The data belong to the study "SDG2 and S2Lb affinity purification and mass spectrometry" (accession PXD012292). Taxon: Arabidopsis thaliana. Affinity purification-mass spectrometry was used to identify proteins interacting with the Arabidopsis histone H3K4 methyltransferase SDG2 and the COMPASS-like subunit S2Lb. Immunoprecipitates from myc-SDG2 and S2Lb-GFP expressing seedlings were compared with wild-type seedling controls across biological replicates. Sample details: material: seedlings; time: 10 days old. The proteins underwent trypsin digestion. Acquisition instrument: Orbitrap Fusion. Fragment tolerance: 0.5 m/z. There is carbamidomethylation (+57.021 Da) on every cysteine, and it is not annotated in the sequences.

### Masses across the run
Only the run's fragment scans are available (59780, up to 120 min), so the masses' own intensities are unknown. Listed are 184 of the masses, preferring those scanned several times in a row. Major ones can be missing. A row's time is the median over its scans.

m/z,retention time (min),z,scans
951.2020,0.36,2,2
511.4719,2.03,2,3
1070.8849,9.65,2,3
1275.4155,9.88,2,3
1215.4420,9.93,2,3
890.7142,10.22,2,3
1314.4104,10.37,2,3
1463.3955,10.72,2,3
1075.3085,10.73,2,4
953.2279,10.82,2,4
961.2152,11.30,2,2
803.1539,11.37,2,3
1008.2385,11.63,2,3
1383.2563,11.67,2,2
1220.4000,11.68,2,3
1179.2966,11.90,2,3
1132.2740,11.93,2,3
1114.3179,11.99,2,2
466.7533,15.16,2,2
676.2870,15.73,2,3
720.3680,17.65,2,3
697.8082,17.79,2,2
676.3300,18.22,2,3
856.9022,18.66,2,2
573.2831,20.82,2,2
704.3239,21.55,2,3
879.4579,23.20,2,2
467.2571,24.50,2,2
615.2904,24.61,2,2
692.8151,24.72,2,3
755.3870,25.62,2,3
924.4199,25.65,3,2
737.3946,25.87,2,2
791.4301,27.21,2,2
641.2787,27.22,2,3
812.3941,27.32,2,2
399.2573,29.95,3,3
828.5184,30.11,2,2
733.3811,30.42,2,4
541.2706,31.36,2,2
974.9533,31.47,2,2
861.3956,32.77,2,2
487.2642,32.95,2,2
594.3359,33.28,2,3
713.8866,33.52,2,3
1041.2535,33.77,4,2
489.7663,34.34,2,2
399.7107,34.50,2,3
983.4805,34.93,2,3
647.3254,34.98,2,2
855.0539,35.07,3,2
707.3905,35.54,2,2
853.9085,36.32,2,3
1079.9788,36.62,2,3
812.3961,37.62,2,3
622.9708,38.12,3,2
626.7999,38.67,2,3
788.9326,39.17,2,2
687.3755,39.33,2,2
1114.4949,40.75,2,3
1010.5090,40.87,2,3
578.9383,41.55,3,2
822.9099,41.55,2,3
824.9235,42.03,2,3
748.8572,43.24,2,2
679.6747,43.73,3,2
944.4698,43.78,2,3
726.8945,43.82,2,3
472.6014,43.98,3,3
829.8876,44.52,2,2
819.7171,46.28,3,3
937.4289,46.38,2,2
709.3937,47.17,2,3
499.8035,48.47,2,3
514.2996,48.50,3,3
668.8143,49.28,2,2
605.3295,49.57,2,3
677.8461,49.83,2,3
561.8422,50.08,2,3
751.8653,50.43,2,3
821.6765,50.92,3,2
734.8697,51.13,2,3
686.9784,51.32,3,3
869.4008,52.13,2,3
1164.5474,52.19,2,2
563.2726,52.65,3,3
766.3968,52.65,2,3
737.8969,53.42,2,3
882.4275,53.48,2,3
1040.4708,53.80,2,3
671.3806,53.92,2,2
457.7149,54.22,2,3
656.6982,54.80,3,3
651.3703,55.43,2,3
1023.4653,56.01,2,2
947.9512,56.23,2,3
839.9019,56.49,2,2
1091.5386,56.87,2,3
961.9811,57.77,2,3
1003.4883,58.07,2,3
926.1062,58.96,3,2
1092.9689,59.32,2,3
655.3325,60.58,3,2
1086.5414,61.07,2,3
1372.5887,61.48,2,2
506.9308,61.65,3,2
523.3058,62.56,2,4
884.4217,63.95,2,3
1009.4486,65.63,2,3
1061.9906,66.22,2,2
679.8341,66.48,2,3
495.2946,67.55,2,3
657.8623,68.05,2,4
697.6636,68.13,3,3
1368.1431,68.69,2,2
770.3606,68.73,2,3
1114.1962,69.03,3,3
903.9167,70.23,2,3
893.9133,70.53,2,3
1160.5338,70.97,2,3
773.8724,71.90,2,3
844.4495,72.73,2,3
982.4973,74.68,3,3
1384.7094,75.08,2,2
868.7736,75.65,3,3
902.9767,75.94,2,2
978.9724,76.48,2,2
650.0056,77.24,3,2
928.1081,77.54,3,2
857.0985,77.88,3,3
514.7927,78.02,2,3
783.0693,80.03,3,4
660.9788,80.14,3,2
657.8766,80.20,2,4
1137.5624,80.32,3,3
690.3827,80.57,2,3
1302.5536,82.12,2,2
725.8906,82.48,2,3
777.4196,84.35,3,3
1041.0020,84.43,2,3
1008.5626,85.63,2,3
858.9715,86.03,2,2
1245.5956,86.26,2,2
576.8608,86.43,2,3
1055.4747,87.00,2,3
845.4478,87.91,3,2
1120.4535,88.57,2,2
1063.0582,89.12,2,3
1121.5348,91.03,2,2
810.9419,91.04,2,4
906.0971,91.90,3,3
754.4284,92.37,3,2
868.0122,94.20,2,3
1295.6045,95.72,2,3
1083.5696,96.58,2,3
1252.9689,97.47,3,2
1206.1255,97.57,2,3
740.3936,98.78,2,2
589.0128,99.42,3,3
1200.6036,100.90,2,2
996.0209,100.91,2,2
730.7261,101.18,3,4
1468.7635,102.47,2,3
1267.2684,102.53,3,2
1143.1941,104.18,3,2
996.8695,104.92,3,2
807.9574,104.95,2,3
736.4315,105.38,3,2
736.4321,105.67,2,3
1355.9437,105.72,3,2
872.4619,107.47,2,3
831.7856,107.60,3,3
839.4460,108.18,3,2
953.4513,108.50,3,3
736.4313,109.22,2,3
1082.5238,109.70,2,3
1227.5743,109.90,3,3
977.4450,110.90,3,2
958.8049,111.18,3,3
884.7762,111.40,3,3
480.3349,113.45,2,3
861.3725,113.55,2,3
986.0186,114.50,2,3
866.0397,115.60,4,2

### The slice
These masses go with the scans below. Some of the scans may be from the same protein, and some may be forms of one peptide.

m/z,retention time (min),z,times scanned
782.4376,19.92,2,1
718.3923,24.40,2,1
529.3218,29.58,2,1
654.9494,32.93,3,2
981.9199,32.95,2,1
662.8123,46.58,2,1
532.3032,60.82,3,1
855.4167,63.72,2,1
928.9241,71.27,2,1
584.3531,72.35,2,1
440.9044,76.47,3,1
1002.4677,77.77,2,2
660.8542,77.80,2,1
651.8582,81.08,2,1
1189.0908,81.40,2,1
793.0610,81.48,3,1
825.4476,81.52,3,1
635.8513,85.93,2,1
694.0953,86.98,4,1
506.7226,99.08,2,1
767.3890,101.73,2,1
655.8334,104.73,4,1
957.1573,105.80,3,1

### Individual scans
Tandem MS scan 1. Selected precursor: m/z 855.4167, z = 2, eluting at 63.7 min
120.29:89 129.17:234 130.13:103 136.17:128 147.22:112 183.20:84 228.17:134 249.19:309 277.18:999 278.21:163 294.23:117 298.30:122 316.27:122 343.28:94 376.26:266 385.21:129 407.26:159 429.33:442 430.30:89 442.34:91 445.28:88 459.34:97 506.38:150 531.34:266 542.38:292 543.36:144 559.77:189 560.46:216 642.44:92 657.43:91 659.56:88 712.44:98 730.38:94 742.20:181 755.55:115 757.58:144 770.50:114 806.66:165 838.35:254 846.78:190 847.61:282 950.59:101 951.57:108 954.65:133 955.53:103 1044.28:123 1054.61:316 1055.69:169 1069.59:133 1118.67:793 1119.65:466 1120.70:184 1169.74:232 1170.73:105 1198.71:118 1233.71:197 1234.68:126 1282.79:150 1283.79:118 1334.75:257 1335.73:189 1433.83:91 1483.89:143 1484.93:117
Peptide: FEVTDPASEEVVLM(+15.99)K
Match confidence: 0.99
Peak assignments: 147.22 [y_1+], 294.23 [y_2+], 407.26 [y_3+], 506.38 [y_4+], 950.59 [y_8+], 1118.67 [y_10+], 1233.71 [y_11+], 1334.75 [y_12+], 1433.83 [y_13+], 277.18 [b_2+], 376.26 [b_3+], 129.17 [y_1-H2O+], 459.34 [b_4-H2O+], 249.19 [a_2+], 846.78 [parent-H2O++], 1119.65 [y_10+ isotope], 1234.68 [y_11+ isotope], 1335.73 [y_12+ isotope]

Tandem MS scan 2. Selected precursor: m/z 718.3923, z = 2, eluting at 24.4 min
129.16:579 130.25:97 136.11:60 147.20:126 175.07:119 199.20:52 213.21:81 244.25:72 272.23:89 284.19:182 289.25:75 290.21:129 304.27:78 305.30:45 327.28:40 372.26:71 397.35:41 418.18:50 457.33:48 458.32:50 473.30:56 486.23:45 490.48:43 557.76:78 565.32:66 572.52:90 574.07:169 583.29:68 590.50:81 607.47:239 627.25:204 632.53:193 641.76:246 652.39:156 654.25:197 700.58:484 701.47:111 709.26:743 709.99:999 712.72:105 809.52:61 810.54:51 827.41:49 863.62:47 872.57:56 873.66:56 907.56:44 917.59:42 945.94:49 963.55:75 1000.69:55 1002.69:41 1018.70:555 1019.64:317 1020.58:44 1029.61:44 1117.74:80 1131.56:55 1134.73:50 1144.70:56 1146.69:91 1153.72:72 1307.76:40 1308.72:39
Peptide: ECKPNSLPILHK
Match confidence: 0.99
Peak assignments: 147.20 [y_1+], 284.19 [y_2+], 397.35 [y_3+], 607.47 [y_5+], 1018.70 [y_9+], 1146.69 [y_10+], 574.07 [y_10++], 654.25 [y_11++], 290.21 [b_2+], 418.18 [b_3+], 129.16 [y_1-H2O+], 590.50 [y_5-NH3+], 1000.69 [y_9-H2O+], 272.23 [b_2-H2O+], 1134.73 [b_10-H2O+], 709.26 [parent-H2O++], 1019.64 [y_9+ isotope]

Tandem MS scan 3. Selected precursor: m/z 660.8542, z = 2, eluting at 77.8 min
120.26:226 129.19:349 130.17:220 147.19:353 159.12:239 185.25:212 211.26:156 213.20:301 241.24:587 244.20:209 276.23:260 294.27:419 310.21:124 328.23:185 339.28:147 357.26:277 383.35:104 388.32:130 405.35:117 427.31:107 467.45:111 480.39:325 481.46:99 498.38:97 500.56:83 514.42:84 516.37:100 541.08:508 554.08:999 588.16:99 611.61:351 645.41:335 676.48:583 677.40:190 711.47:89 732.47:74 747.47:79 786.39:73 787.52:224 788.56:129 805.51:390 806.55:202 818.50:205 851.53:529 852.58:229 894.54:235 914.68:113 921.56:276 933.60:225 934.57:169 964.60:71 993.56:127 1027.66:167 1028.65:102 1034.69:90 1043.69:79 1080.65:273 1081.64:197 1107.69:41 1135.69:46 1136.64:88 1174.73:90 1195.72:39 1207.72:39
Peptide: (+26.02)-VDFKEPVWFK
Match confidence: 0.75
Peak assignments: 147.19 [y_1+], 294.27 [y_2+], 480.39 [y_3+], 676.48 [y_5+], 805.51 [y_6+], 933.60 [y_7+], 467.45 [y_7++], 1080.65 [y_8+], 541.08 [y_8++], 1195.72 [y_9+], 241.24 [b_2+], 388.32 [b_3+], 516.37 [b_4+], 645.41 [b_5+], 1027.66 [b_8+], 514.42 [b_8++], 1174.73 [b_9+], 129.19 [y_1-H2O+], 276.23 [y_2-H2O+], 787.52 [y_6-H2O+], 498.38 [b_4-H2O+], 213.20 [a_2+], 120.26 [imm(F)], 159.12 [imm(W)], 481.46 [y_3+ isotope], 677.40 [y_5+ isotope], 788.56 [y_6-H2O+ isotope], 806.55 [y_6+ isotope], 934.57 [y_7+ isotope], 1028.65 [b_8+ isotope], 1081.64 [y_8+ isotope]

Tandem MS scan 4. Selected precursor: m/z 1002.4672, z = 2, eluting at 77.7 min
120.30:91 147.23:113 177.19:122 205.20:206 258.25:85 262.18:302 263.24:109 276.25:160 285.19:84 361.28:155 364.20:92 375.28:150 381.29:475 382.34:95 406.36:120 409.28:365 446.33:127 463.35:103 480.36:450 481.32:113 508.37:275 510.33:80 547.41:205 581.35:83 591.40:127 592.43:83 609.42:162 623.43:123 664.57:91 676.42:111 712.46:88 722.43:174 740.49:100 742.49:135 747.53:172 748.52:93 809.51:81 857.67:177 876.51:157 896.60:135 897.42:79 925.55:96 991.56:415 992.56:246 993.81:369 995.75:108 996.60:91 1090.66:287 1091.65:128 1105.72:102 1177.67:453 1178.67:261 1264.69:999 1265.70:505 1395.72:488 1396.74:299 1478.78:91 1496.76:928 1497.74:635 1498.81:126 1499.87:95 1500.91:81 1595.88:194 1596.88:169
Peptide: GFGFVTMSSVDEAETAVEK
Match confidence: 0.99
Peak assignments: 147.23 [y_1+], 276.25 [y_2+], 375.28 [y_3+], 446.33 [y_4+], 547.41 [y_5+], 676.42 [y_6+], 747.53 [y_7+], 876.51 [y_8+], 991.56 [y_9+], 1090.66 [y_10+], 1177.67 [y_11+], 1264.69 [y_12+], 1395.72 [y_13+], 1496.76 [y_14+], 1595.88 [y_15+], 205.20 [b_2+], 262.18 [b_3+], 409.28 [b_4+], 508.37 [b_5+], 609.42 [b_6+], 740.49 [b_7+], 258.25 [y_2-H2O+], 1478.78 [y_14-H2O+], 591.40 [b_6-H2O+], 722.43 [b_7-H2O+], 809.51 [b_8-H2O+], 177.19 [a_2+], 381.29 [a_4+], 480.36 [a_5+], 581.35 [a_6+], 712.46 [a_7+], 993.81 [parent-H2O++], 120.30 [imm(F)], 748.52 [y_7+ isotope], 992.56 [y_9+ isotope], 1091.65 [y_10+ isotope], 1178.67 [y_11+ isotope], 1265.70 [y_12+ isotope], 1396.74 [y_13+ isotope], 1497.74 [y_14+ isotope], 1596.88 [y_15+ isotope]

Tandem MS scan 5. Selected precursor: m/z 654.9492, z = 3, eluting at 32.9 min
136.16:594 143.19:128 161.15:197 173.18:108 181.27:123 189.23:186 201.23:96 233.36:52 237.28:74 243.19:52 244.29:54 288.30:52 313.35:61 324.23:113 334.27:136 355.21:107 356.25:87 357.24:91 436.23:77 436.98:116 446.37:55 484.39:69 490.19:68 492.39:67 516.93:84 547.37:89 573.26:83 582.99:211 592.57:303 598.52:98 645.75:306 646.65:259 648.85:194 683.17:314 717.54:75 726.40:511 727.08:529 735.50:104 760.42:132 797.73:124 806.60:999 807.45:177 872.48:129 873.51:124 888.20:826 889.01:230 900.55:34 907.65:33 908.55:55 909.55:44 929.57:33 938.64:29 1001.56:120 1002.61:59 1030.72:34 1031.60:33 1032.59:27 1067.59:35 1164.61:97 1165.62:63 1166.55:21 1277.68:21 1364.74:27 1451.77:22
Peptide: STYCSSLYEHCETIGR
Match confidence: 0.99
Peak assignments: 173.18 [y_3++], 446.37 [y_4+], 288.30 [y_5++], 735.50 [y_6+], 872.48 [y_7+], 436.98 [y_7++], 1001.56 [y_8+], 1164.61 [y_9+], 582.99 [y_9++], 1277.68 [y_10+], 1364.74 [y_11+], 683.17 [y_11++], 1451.77 [y_12+], 726.40 [y_12++], 806.60 [y_13++], 888.20 [y_14++], 592.57 [y_14+++], 938.64 [y_15++], 189.23 [b_2+], 492.39 [y_8-H2O++], 929.57 [y_15-H2O++], 334.27 [b_3-H2O+], 161.15 [a_2+], 324.23 [a_3+], 136.16 [imm(Y)], 1002.61 [y_8+ isotope], 1165.62 [y_9+ isotope]

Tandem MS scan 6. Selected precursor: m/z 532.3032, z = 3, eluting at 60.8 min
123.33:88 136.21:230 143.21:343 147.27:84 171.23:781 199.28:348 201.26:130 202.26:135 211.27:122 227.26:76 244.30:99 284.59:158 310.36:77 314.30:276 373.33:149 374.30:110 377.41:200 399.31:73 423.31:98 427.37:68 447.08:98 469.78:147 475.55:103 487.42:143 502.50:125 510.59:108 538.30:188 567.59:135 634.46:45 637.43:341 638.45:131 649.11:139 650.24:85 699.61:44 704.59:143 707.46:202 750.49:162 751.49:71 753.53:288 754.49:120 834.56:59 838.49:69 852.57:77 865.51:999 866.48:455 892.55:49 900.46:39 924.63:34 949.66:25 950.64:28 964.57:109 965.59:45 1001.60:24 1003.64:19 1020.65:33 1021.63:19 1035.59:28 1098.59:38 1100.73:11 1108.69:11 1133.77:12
Peptide: GLQYLQGVHLLPEK
Match confidence: 0.60
Peak assignments: 147.27 [y_1+], 373.33 [y_3+], 892.55 [y_8+], 447.08 [y_8++], 1020.65 [y_9+], 1133.77 [y_10+], 567.59 [y_10++], 649.11 [y_11++], 171.23 [b_2+], 143.21 [a_2+], 136.21 [imm(Y)], 1021.63 [y_9+ isotope]

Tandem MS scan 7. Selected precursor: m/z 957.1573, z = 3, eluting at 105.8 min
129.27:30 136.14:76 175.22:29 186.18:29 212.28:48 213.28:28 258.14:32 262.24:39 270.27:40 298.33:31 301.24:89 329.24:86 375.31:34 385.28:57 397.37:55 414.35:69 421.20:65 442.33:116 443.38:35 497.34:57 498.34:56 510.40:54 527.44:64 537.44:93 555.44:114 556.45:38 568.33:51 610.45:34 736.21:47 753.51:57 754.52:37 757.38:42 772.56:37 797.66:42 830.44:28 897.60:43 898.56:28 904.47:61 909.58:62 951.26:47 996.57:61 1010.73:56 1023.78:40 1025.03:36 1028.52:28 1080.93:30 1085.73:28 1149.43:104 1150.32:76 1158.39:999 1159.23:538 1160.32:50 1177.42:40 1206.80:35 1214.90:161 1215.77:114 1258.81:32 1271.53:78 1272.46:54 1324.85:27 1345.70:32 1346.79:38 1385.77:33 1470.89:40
Peptide: ATGVLLPGDDIGSDSFWQLTWLHVNK
Match confidence: 0.90
Peak assignments: 497.34 [y_4+], 610.45 [y_5+], 897.60 [y_7+], 1010.73 [y_8+], 1324.85 [y_10+], 909.58 [y_15++], 1023.78 [y_17++], 1158.39 [y_20++], 1214.90 [y_21++], 329.24 [b_4+], 442.33 [b_5+], 555.44 [b_6+], 537.44 [b_6-H2O+], 1028.52 [b_20-H2O++], 301.24 [a_4+], 414.35 [a_5+], 1149.43 [y_20-H2O++ or y_20-NH3++], 443.38 [b_5+ isotope], 556.45 [b_6+ isotope], 898.56 [y_7+ isotope]

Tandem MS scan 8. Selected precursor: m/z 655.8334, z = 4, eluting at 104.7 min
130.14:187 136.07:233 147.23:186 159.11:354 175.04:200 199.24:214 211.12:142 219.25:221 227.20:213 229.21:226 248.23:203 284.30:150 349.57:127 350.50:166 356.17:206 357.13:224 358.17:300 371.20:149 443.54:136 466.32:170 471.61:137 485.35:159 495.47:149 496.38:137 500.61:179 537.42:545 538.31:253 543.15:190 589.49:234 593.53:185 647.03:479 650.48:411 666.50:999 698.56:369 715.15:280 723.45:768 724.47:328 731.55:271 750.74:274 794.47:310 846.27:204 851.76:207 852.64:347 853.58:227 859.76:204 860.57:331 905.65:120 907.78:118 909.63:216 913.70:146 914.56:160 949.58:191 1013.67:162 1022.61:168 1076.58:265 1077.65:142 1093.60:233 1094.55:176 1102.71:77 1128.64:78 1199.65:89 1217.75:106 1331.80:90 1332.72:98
Peptide: GPLENLLDHLDNPVANNAWAFATK
Match confidence: 0.99
Peak assignments: 147.23 [y_1+], 248.23 [y_2+], 466.32 [y_4+], 537.42 [y_5+], 723.45 [y_6+], 794.47 [y_7+], 1022.61 [y_9+], 1093.60 [y_10+], 852.64 [b_8+], 495.47 [b_9++], 1102.71 [b_10+], 1217.75 [b_11+], 1331.80 [b_12+], 666.50 [b_12++], 715.15 [b_13++], 949.58 [b_18++], 130.14 [y_1-NH3+], 1076.58 [y_10-NH3+], 1199.65 [b_11-H2O+], 159.11 [imm(W)], 538.31 [y_5+ isotope], 724.47 [y_6+ isotope], 853.58 [b_8+ isotope], 1077.65 [y_10-NH3+ isotope], 1094.55 [y_10+ isotope]

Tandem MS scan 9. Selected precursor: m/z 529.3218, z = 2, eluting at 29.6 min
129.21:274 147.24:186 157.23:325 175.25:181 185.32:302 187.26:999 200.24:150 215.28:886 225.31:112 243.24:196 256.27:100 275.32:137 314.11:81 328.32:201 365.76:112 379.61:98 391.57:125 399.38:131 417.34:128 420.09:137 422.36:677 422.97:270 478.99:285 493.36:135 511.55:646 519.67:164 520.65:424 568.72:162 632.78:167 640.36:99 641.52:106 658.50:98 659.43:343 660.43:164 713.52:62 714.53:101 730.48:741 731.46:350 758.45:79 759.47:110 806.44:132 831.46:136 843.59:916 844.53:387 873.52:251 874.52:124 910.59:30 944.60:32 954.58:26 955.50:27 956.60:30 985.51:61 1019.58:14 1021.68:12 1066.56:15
Peptide: TLLAELNKR
Match confidence: 0.99
Peak assignments: 175.25 [y_1+], 417.34 [y_3+], 659.43 [y_5+], 730.48 [y_6+], 365.76 [y_6++], 843.59 [y_7+], 422.36 [y_7++], 956.60 [y_8+], 478.99 [y_8++], 215.28 [b_2+], 328.32 [b_3+], 399.38 [b_4+], 641.52 [b_6+], 157.23 [y_1-H2O+], 713.52 [y_6-NH3+], 187.26 [a_2+], 520.65 [parent-H2O++], 660.43 [y_5+ isotope], 731.46 [y_6+ isotope], 844.53 [y_7+ isotope]

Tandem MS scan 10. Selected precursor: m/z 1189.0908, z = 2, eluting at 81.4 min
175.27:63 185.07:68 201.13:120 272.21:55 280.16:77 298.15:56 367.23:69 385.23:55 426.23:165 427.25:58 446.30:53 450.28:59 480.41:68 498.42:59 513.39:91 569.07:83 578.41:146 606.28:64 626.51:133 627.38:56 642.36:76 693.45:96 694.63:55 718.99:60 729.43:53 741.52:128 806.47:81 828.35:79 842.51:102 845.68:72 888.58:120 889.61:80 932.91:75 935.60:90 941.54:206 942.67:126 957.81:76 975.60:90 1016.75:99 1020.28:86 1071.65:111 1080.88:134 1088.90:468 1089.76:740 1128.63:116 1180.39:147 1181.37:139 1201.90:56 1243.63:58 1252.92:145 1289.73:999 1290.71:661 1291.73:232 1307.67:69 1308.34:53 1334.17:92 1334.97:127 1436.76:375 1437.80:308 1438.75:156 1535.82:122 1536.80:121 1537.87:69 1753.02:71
Peptide: ISPSLQSEVFPQEELDQFQR
Match confidence: 0.99
Peak assignments: 175.27 [y_1+], 450.28 [y_3+], 578.41 [y_4+], 693.45 [y_5+], 806.47 [y_6+], 935.60 [y_7+], 1289.73 [y_10+], 1436.76 [y_11+], 718.99 [y_11++], 1535.82 [y_12+], 201.13 [b_2+], 298.15 [b_3+], 385.23 [b_4+], 498.42 [b_5+], 626.51 [b_6+], 842.51 [b_8+], 941.54 [b_9+], 280.16 [b_3-H2O+], 367.23 [b_4-H2O+], 480.41 [b_5-H2O+], 1071.65 [b_10-NH3+], 1088.90 [y_18++ or b_10+], 1180.39 [parent-H2O++], 627.38 [b_6+ isotope], 694.63 [y_5+ isotope], 942.67 [b_9+ isotope], 1290.71 [y_10+ isotope], 1437.80 [y_11+ isotope], 1536.80 [y_12+ isotope]

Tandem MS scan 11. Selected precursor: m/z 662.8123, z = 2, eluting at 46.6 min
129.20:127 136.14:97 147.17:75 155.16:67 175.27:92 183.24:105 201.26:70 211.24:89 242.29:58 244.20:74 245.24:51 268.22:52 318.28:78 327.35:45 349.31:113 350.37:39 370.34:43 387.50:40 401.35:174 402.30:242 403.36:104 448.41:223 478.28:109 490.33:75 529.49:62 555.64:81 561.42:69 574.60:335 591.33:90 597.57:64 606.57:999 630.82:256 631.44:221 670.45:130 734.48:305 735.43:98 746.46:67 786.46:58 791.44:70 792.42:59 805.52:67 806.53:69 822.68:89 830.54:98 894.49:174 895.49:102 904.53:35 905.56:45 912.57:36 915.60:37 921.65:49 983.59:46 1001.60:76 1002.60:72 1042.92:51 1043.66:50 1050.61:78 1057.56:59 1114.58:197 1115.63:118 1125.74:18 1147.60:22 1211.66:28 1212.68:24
Peptide: LPGYCPM(+15.99)PAFR
Match confidence: 0.99
Peak assignments: 175.27 [y_1+], 490.33 [y_4+], 734.48 [y_6+], 894.49 [y_7+], 1057.56 [y_8+], 529.49 [y_8++], 1114.58 [y_9+], 1211.66 [y_10+], 606.57 [y_10++], 211.24 [b_2+], 268.22 [b_3+], 591.33 [b_5+], 670.45 [b_6-H2O+], 183.24 [a_2+], 904.53 [a_8+], 136.14 [imm(Y)], 735.43 [y_6+ isotope], 895.49 [y_7+ isotope], 1115.63 [y_9+ isotope], 1212.68 [y_10+ isotope]

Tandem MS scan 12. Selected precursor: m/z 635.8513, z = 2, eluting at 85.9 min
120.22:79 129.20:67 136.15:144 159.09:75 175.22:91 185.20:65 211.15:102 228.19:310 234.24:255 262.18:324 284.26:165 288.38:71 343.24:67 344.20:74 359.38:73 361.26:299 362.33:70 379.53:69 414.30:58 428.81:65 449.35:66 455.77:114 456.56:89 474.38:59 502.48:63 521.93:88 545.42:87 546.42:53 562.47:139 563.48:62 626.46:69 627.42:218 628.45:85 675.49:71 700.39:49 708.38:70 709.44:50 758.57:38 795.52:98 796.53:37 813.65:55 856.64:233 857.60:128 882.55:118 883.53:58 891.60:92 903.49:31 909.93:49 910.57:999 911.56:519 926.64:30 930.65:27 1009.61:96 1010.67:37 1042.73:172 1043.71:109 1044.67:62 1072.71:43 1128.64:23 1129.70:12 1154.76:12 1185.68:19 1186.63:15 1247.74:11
Peptide: NFVPWPIEIR
Match confidence: 0.99
Peak assignments: 175.22 [y_1+], 288.38 [y_2+], 627.42 [y_5+], 813.65 [y_6+], 910.57 [y_7+], 455.77 [y_7++], 1009.61 [y_8+], 262.18 [b_2+], 361.26 [b_3+], 795.52 [y_6-H2O+], 343.24 [b_3-H2O+], 344.20 [b_3-NH3+], 626.46 [b_5-H2O+], 234.24 [a_2+], 120.22 [imm(F)], 159.09 [imm(W)], 362.33 [b_3+ isotope], 628.45 [y_5+ isotope], 911.56 [y_7+ isotope], 1010.67 [y_8+ isotope]

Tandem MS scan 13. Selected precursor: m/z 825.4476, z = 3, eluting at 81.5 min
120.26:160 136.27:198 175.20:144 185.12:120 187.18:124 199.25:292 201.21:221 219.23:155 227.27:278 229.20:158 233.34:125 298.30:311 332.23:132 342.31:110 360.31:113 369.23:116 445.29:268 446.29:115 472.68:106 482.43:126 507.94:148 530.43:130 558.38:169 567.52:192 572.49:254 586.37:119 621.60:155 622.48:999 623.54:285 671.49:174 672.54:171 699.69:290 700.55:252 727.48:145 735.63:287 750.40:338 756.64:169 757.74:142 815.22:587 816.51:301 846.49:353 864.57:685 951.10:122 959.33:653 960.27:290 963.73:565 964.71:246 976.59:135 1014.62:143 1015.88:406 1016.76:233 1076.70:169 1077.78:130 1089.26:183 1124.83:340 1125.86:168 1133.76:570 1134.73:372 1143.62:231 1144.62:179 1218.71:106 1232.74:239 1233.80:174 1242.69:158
Peptide: LLAM(+15.99)ICQPAEVVGLVEIPNHVR
Match confidence: 0.99
Peak assignments: 175.20 [y_1+], 622.48 [y_5+], 735.63 [y_6+], 864.57 [y_7+], 963.73 [y_8+], 1076.70 [y_9+], 1133.76 [y_10+], 567.52 [y_10++], 1232.74 [y_11+], 815.22 [y_15++], 959.33 [y_17++], 1015.88 [y_18++], 1089.26 [y_19++], 1124.83 [y_20++], 750.40 [y_20+++], 227.27 [b_2+], 298.30 [b_3+], 445.29 [b_4+], 558.38 [b_5+], 846.49 [b_7+], 1014.62 [b_9+], 1143.62 [b_10+], 1242.69 [b_11+], 671.49 [b_12++], 756.64 [b_14++], 199.25 [a_2+], 530.43 [a_5+], 623.54 [y_5+ isotope], 964.71 [y_8+ isotope], 1077.78 [y_9+ isotope], 1134.73 [y_10+ isotope], 1144.62 [b_10+ isotope], 1233.80 [y_11+ isotope]

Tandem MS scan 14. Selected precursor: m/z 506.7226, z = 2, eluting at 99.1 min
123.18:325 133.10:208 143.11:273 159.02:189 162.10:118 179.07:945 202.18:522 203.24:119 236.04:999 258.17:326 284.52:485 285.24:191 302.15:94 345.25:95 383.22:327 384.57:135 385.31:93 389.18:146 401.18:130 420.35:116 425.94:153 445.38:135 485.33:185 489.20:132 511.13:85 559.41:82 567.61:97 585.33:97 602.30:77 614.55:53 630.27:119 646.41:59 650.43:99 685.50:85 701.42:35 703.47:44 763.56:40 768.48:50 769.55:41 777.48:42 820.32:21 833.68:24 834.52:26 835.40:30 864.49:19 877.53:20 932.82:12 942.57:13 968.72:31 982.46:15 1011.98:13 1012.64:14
Peptide: WAMLGAFGC
Match confidence: 0.99
Peak assignments: 179.07 [y_1+], 236.04 [y_2+], 383.22 [y_3+], 511.13 [y_5+], 258.17 [b_2+], 389.18 [b_3+], 559.41 [b_5+], 630.27 [b_6+], 777.48 [b_7+], 834.52 [b_8+], 602.30 [a_6+]

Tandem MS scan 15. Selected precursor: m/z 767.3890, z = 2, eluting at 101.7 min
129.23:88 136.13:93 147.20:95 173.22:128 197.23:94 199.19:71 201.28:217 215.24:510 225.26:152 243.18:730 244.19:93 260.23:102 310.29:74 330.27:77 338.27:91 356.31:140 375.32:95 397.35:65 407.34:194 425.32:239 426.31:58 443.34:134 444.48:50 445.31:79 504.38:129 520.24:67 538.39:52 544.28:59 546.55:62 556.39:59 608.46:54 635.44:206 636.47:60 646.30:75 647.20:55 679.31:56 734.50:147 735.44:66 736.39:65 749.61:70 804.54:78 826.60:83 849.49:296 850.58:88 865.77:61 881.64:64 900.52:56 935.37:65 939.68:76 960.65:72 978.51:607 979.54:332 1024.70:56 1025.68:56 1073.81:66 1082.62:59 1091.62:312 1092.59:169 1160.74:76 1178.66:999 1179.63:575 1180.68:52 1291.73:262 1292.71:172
Peptide: ELISLEDVMEDLK
Match confidence: 0.99
Peak assignments: 147.20 [y_1+], 260.23 [y_2+], 375.32 [y_3+], 504.38 [y_4+], 635.44 [y_5+], 734.50 [y_6+], 849.49 [y_7+], 978.51 [y_8+], 1091.62 [y_9+], 546.55 [y_9++], 1178.66 [y_10+], 1291.73 [y_11+], 243.18 [b_2+], 356.31 [b_3+], 443.34 [b_4+], 556.39 [b_5+], 129.23 [y_1-H2O+], 960.65 [y_8-H2O+], 1160.74 [y_10-H2O+], 225.26 [b_2-H2O+], 338.27 [b_3-H2O+], 425.32 [b_4-H2O+], 538.39 [b_5-H2O+], 881.64 [b_8-H2O+], 215.24 [a_2+], 444.48 [b_4+ isotope], 636.47 [y_5+ isotope], 735.44 [y_6+ isotope], 850.58 [y_7+ isotope], 979.54 [y_8+ isotope], 1092.59 [y_9+ isotope], 1179.63 [y_10+ isotope], 1292.71 [y_11+ isotope]

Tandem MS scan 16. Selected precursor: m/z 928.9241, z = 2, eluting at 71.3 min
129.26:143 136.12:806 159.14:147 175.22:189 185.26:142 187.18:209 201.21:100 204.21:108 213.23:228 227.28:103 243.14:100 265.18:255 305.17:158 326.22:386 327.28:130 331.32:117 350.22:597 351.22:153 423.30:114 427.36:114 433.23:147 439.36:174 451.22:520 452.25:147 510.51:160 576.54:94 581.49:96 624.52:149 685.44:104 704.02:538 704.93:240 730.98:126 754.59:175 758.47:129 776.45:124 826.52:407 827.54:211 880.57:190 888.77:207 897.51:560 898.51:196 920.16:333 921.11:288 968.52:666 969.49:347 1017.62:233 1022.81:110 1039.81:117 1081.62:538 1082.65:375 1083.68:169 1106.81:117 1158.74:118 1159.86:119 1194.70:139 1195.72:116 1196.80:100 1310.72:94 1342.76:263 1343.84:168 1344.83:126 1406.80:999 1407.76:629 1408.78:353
Peptide: DAYTPDIIAASDCM(+15.99)LGK
Match confidence: 0.99
Peak assignments: 204.21 [y_2+], 624.52 [y_5+], 826.52 [y_7+], 897.51 [y_8+], 968.52 [y_9+], 1081.62 [y_10+], 1194.70 [y_11+], 1406.80 [y_13+], 704.02 [y_13++], 754.59 [y_14++], 187.18 [b_2+], 350.22 [b_3+], 451.22 [b_4+], 776.45 [b_7+], 129.26 [y_1-H2O+], 433.23 [b_4-H2O+], 758.47 [b_7-H2O+], 159.14 [a_2+], 423.30 [a_4+], 920.16 [parent-H2O++], 136.12 [imm(Y)], 351.22 [b_3+ isotope], 452.25 [b_4+ isotope], 827.54 [y_7+ isotope], 898.51 [y_8+ isotope], 969.49 [y_9+ isotope], 1082.65 [y_10+ isotope], 1195.72 [y_11+ isotope], 1407.76 [y_13+ isotope]

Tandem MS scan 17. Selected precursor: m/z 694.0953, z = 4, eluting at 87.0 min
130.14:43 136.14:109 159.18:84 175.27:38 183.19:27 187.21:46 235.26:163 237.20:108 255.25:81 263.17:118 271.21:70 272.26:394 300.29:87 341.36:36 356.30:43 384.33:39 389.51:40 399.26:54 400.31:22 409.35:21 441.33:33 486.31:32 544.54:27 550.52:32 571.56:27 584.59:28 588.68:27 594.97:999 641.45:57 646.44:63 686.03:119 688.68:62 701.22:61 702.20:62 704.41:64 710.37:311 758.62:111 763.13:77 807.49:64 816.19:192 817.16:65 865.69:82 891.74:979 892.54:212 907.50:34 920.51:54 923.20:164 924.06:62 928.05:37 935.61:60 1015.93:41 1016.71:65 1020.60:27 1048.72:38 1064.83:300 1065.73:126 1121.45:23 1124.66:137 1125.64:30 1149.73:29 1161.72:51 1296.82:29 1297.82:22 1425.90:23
Peptide: VYVGNLPWDVDN(+0.98)GRLEQLFSEHGK
Match confidence: 0.90
Other possibilities: VYVGNLPWDVDNGRLEQ(+0.98)LFSEHGK (0.10)
Peak assignments under the best match: 341.36 [y_3+], 704.41 [y_6+], 409.35 [y_7++], 701.22 [y_12++], 758.62 [y_13++], 816.19 [y_14++], 865.69 [y_15++], 923.20 [y_16++], 1015.93 [y_17++], 1064.83 [y_18++], 710.37 [y_18+++], 263.17 [b_2+], 646.44 [b_6+], 130.14 [y_1-NH3+], 187.21 [y_2-NH3+], 235.26 [a_2+], 136.14 [imm(Y)], 159.18 [imm(W)]

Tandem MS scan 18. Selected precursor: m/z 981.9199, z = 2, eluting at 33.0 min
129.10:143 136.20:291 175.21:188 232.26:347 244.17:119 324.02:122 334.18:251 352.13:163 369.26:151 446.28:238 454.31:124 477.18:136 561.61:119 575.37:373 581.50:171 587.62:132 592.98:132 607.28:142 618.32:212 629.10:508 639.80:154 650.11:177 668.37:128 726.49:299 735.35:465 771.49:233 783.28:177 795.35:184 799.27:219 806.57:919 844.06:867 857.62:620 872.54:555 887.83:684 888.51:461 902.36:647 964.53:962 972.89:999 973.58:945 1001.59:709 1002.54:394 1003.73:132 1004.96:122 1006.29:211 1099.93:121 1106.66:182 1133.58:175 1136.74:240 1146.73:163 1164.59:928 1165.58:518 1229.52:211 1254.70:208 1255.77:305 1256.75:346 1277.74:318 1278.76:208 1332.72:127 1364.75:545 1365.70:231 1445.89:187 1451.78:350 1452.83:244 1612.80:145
The same neutral mass as scan 5, at another charge and at about the same time. Recurring here: that scan's y_8+, y_9+, y_10+, y_11+, y_12+, y_12++, y_13++ and y_14++.
Peptide: STYCSSLYEHCETIGR
Match confidence: 0.99
Peak assignments: 175.21 [y_1+], 232.26 [y_2+], 446.28 [y_4+], 575.37 [y_5+], 735.35 [y_6+], 872.54 [y_7+], 1001.59 [y_8+], 1164.59 [y_9+], 1277.74 [y_10+], 1364.75 [y_11+], 1451.78 [y_12+], 726.49 [y_12++], 806.57 [y_13++], 887.83 [y_14++], 352.13 [b_3+], 334.18 [b_3-H2O+], 668.37 [b_6-H2O+], 771.49 [a_7+], 972.89 [parent-H2O++], 136.20 [imm(Y)], 1002.54 [y_8+ isotope], 1165.58 [y_9+ isotope], 1278.76 [y_10+ isotope], 1365.70 [y_11+ isotope], 1452.83 [y_12+ isotope]

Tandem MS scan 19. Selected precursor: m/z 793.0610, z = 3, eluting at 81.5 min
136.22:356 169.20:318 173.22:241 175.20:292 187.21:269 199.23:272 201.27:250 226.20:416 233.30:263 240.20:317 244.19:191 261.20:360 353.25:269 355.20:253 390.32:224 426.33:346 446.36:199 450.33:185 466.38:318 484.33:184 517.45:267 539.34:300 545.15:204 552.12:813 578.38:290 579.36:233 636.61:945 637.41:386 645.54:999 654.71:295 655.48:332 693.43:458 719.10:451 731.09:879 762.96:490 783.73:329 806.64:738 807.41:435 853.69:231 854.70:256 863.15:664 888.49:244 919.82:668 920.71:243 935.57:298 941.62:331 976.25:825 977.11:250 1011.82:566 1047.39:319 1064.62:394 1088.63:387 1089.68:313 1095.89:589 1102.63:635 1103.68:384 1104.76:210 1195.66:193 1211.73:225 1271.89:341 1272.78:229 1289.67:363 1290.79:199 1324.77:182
Same neutral mass as scan 10, at another charge and at about the same time. Shared peaks include that scan's y_1+, y_3+, y_4+, y_5+, y_6+, y_7+, y_10+ and y_11++.
Peptide: ISPSLQSEVFPQEELDQFQR
Match confidence: 0.99
Peak assignments: 175.20 [y_1+], 450.33 [y_3+], 578.38 [y_4+], 693.43 [y_5+], 806.64 [y_6+], 935.57 [y_7+], 1064.62 [y_8+], 1289.67 [y_10+], 645.54 [y_10++], 719.10 [y_11++], 201.27 [b_2+], 941.62 [b_9+], 1088.63 [b_10+], 545.15 [b_10++], 173.22 [a_2+], 1089.68 [b_10+ isotope], 1290.79 [y_10+ isotope]

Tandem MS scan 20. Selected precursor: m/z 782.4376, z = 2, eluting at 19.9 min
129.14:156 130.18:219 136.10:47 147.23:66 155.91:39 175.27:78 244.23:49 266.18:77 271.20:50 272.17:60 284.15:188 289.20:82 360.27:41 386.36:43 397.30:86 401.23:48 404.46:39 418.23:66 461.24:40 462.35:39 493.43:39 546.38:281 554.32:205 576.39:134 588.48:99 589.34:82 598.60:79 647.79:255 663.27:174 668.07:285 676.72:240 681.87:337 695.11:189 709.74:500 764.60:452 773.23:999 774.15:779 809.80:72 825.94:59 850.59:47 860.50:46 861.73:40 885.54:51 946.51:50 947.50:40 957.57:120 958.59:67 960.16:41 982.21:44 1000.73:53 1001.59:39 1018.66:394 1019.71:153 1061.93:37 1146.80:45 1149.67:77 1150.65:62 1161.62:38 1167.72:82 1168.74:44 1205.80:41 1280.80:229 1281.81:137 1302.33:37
Against scan 2, this peptide measures about 128.09 Da heavier. Shared peaks include scan 2's y_1+, y_2+, y_3+, y_9+ and y_10+. Shifted by that mass: scan 2's b_2+ to 418.23 (b_3+ here), b_3+ to 546.38 (b_4+ here).
Peptide: KECKPNSLPILHK
Match confidence: 0.90
Other possibilities: KCEKPNSLPILHK (0.05)
Peak assignments under the best match: 147.23 [y_1+], 284.15 [y_2+], 397.30 [y_3+], 404.46 [y_7++], 1018.66 [y_9+], 1146.80 [y_10+], 418.23 [b_3+], 546.38 [b_4+], 957.57 [b_8+], 1167.72 [b_10+], 1280.80 [b_11+], 129.14 [y_1-H2O+], 130.18 [y_1-NH3+], 266.18 [y_2-H2O+], 493.43 [y_4-NH3+], 1000.73 [y_9-H2O+], 401.23 [b_3-NH3+], 1149.67 [b_10-H2O+], 709.74 [b_12++ or y_12-H2O++], 773.23 [parent-H2O++], 958.59 [b_8+ isotope], 1019.71 [y_9+ isotope], 1168.74 [b_10+ isotope], 1281.81 [b_11+ isotope]

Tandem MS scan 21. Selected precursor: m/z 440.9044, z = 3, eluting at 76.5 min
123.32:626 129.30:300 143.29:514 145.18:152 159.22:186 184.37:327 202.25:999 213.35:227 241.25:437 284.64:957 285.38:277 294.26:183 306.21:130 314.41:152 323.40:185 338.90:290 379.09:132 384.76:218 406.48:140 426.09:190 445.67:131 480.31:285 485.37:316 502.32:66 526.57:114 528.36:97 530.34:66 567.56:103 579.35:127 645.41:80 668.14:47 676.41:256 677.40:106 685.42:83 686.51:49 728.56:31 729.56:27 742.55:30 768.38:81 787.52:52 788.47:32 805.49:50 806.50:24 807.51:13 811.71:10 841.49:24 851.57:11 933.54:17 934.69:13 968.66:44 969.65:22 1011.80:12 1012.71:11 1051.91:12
Peptide: (+26.02)-VDFKEPVWFK
Match confidence: 0.85
Peak assignments: 294.26 [y_2+], 480.31 [y_3+], 579.35 [y_4+], 676.41 [y_5+], 338.90 [y_5++], 805.49 [y_6+], 933.54 [y_7+], 241.25 [b_2+], 645.41 [b_5+], 323.40 [b_5++], 742.55 [b_6+], 841.49 [b_7+], 787.52 [y_6-H2O+], 314.41 [b_5-H2O++], 159.22 [imm(W)], 677.40 [y_5+ isotope], 806.50 [y_6+ isotope]

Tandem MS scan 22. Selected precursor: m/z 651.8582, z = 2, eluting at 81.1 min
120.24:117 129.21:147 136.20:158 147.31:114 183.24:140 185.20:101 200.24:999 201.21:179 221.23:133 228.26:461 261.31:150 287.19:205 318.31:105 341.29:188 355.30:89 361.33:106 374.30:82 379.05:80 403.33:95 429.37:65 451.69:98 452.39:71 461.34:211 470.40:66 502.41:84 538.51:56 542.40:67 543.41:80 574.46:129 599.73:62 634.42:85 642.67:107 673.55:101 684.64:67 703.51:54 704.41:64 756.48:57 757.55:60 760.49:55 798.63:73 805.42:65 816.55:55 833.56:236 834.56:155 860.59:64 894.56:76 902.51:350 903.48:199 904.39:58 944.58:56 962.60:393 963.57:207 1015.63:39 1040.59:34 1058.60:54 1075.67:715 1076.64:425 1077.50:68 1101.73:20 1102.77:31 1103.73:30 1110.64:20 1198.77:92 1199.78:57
Peptide: NILECVLSLNK
Match confidence: 0.99
Peak assignments: 147.31 [y_1+], 261.31 [y_2+], 374.30 [y_3+], 461.34 [y_4+], 574.46 [y_5+], 673.55 [y_6+], 833.56 [y_7+], 962.60 [y_8+], 1075.67 [y_9+], 538.51 [y_9++], 228.26 [b_2+], 341.29 [b_3+], 470.40 [b_4+], 129.21 [y_1-H2O+], 816.55 [y_7-NH3+], 944.58 [y_8-H2O+], 1058.60 [y_9-NH3+], 452.39 [b_4-H2O+], 200.24 [a_2+], 834.56 [y_7+ isotope], 963.57 [y_8+ isotope], 1076.64 [y_9+ isotope]

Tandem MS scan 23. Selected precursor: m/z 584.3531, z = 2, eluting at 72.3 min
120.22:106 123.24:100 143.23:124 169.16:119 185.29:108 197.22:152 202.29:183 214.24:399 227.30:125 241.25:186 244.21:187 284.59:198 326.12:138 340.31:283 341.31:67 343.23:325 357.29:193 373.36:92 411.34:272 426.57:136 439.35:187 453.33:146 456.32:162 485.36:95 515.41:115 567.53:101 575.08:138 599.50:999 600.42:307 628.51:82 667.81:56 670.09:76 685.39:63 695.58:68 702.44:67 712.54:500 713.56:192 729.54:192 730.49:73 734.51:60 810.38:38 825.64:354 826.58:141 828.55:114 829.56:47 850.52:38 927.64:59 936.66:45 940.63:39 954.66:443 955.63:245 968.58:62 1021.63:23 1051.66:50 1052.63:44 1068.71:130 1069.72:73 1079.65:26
Peptide: VNELIPELLK
Match confidence: 0.99
Peak assignments: 373.36 [y_3+], 599.50 [y_5+], 712.54 [y_6+], 825.64 [y_7+], 954.66 [y_8+], 1068.71 [y_9+], 214.24 [b_2+], 343.23 [b_3+], 456.32 [b_4+], 1021.63 [b_9+], 485.36 [y_4-NH3+], 695.58 [y_6-NH3+], 936.66 [y_8-H2O+], 1051.66 [y_9-NH3+], 197.22 [b_2-NH3+], 326.12 [b_3-NH3+], 439.35 [b_4-NH3+], 600.42 [y_5+ isotope], 713.56 [y_6+ isotope], 826.58 [y_7+ isotope], 955.63 [y_8+ isotope], 1069.72 [y_9+ isotope]

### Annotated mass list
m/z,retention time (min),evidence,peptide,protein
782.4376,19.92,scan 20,KECKPNSLPILHK,RPL24
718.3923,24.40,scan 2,ECKPNSLPILHK,RPL24
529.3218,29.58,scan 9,TLLAELNKR,GPN-loop GTPase 3 (A0A5S9XS00)
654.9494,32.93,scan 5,STYCSSLYEHCETIGR,GPN-loop GTPase 3 (A0A5S9XS00)
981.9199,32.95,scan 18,STYCSSLYEHCETIGR,GPN-loop GTPase 3 (A0A5S9XS00)
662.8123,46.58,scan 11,LPGYCPM(+15.99)PAFR,ARA1
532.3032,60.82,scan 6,GLQYLQGVHLLPEK (uncertain),"GNL1, if the peptide is right"
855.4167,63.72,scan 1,FEVTDPASEEVVLM(+15.99)K,GNL1 (or a close relative)
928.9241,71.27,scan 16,DAYTPDIIAASDCM(+15.99)LGK,ARA1
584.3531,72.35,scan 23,VNELIPELLK,GNL1
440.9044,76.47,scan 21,(+26.02)-VDFKEPVWFK,LHCB3
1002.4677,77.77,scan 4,GFGFVTMSSVDEAETAVEK,CP31A
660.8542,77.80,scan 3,(+26.02)-VDFKEPVWFK (uncertain),"LHCB3, if the peptide is right"
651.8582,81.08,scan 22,NILECVLSLNK,GNL1
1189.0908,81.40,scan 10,ISPSLQSEVFPQEELDQFQR,GNL1
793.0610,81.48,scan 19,ISPSLQSEVFPQEELDQFQR,GNL1
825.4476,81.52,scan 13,LLAM(+15.99)ICQPAEVVGLVEIPNHVR,ARA1
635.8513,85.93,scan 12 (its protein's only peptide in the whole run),NFVPWPIEIR,ACH2 (rests on one peptide)
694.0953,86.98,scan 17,VYVGNLPWDVDN(+0.98)GRLEQLFSEHGK (site uncertain),CP31A
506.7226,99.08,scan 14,WAMLGAFGC,LHCB3
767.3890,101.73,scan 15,ELISLEDVMEDLK,GPN-loop GTPase 3 (A0A5S9XS00)
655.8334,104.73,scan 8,GPLENLLDHLDNPVANNAWAFATK,LHCB3
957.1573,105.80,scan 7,ATGVLLPGDDIGSDSFWQLTWLHVNK,GNL1

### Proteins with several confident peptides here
- Scans 1, 7, 10, 19, 22 and 23: 5 peptides of ARF guanine-nucleotide exchange factor GNL1 (GNL1, Q9FLY5). These scans cover residues 148-162, 893-903, 1366-1375 and 1383-1428 of its 1443 residues. 1 of the peptides could also come from a close relative. Scan 6 may belong here too.
- Scans 2 and 20: 2 peptides of Large ribosomal subunit protein uL24c (RPL24, P92959). These scans cover residues 58-70 of its 198 residues.
- Scans 4 and 17: 2 peptides of 31 kDa ribonucleoprotein, chloroplastic (CP31A, Q04836). These scans cover residues 192-210 and 246-269 of its 329 residues.
- Scans 5, 9, 15 and 18: 3 peptides of GPN-loop GTPase 3 (C24_LOCUS17771, A0A5S9XS00). These scans cover residues 51-66, 90-102 and 229-237 of its 306 residues.
- Scans 8, 14 and 21: 3 peptides of Chlorophyll a-b binding protein 3, chloroplastic (LHCB3, Q9S7M0). These scans cover residues 102-110, 122-131 and 237-260 of its 265 residues. Scan 3 may belong here too.
- Scans 11, 13 and 16: 3 peptides of L-arabinokinase (ARA1, O23461). These scans cover residues 234-244, 321-337 and 757-778 of its 1039 residues.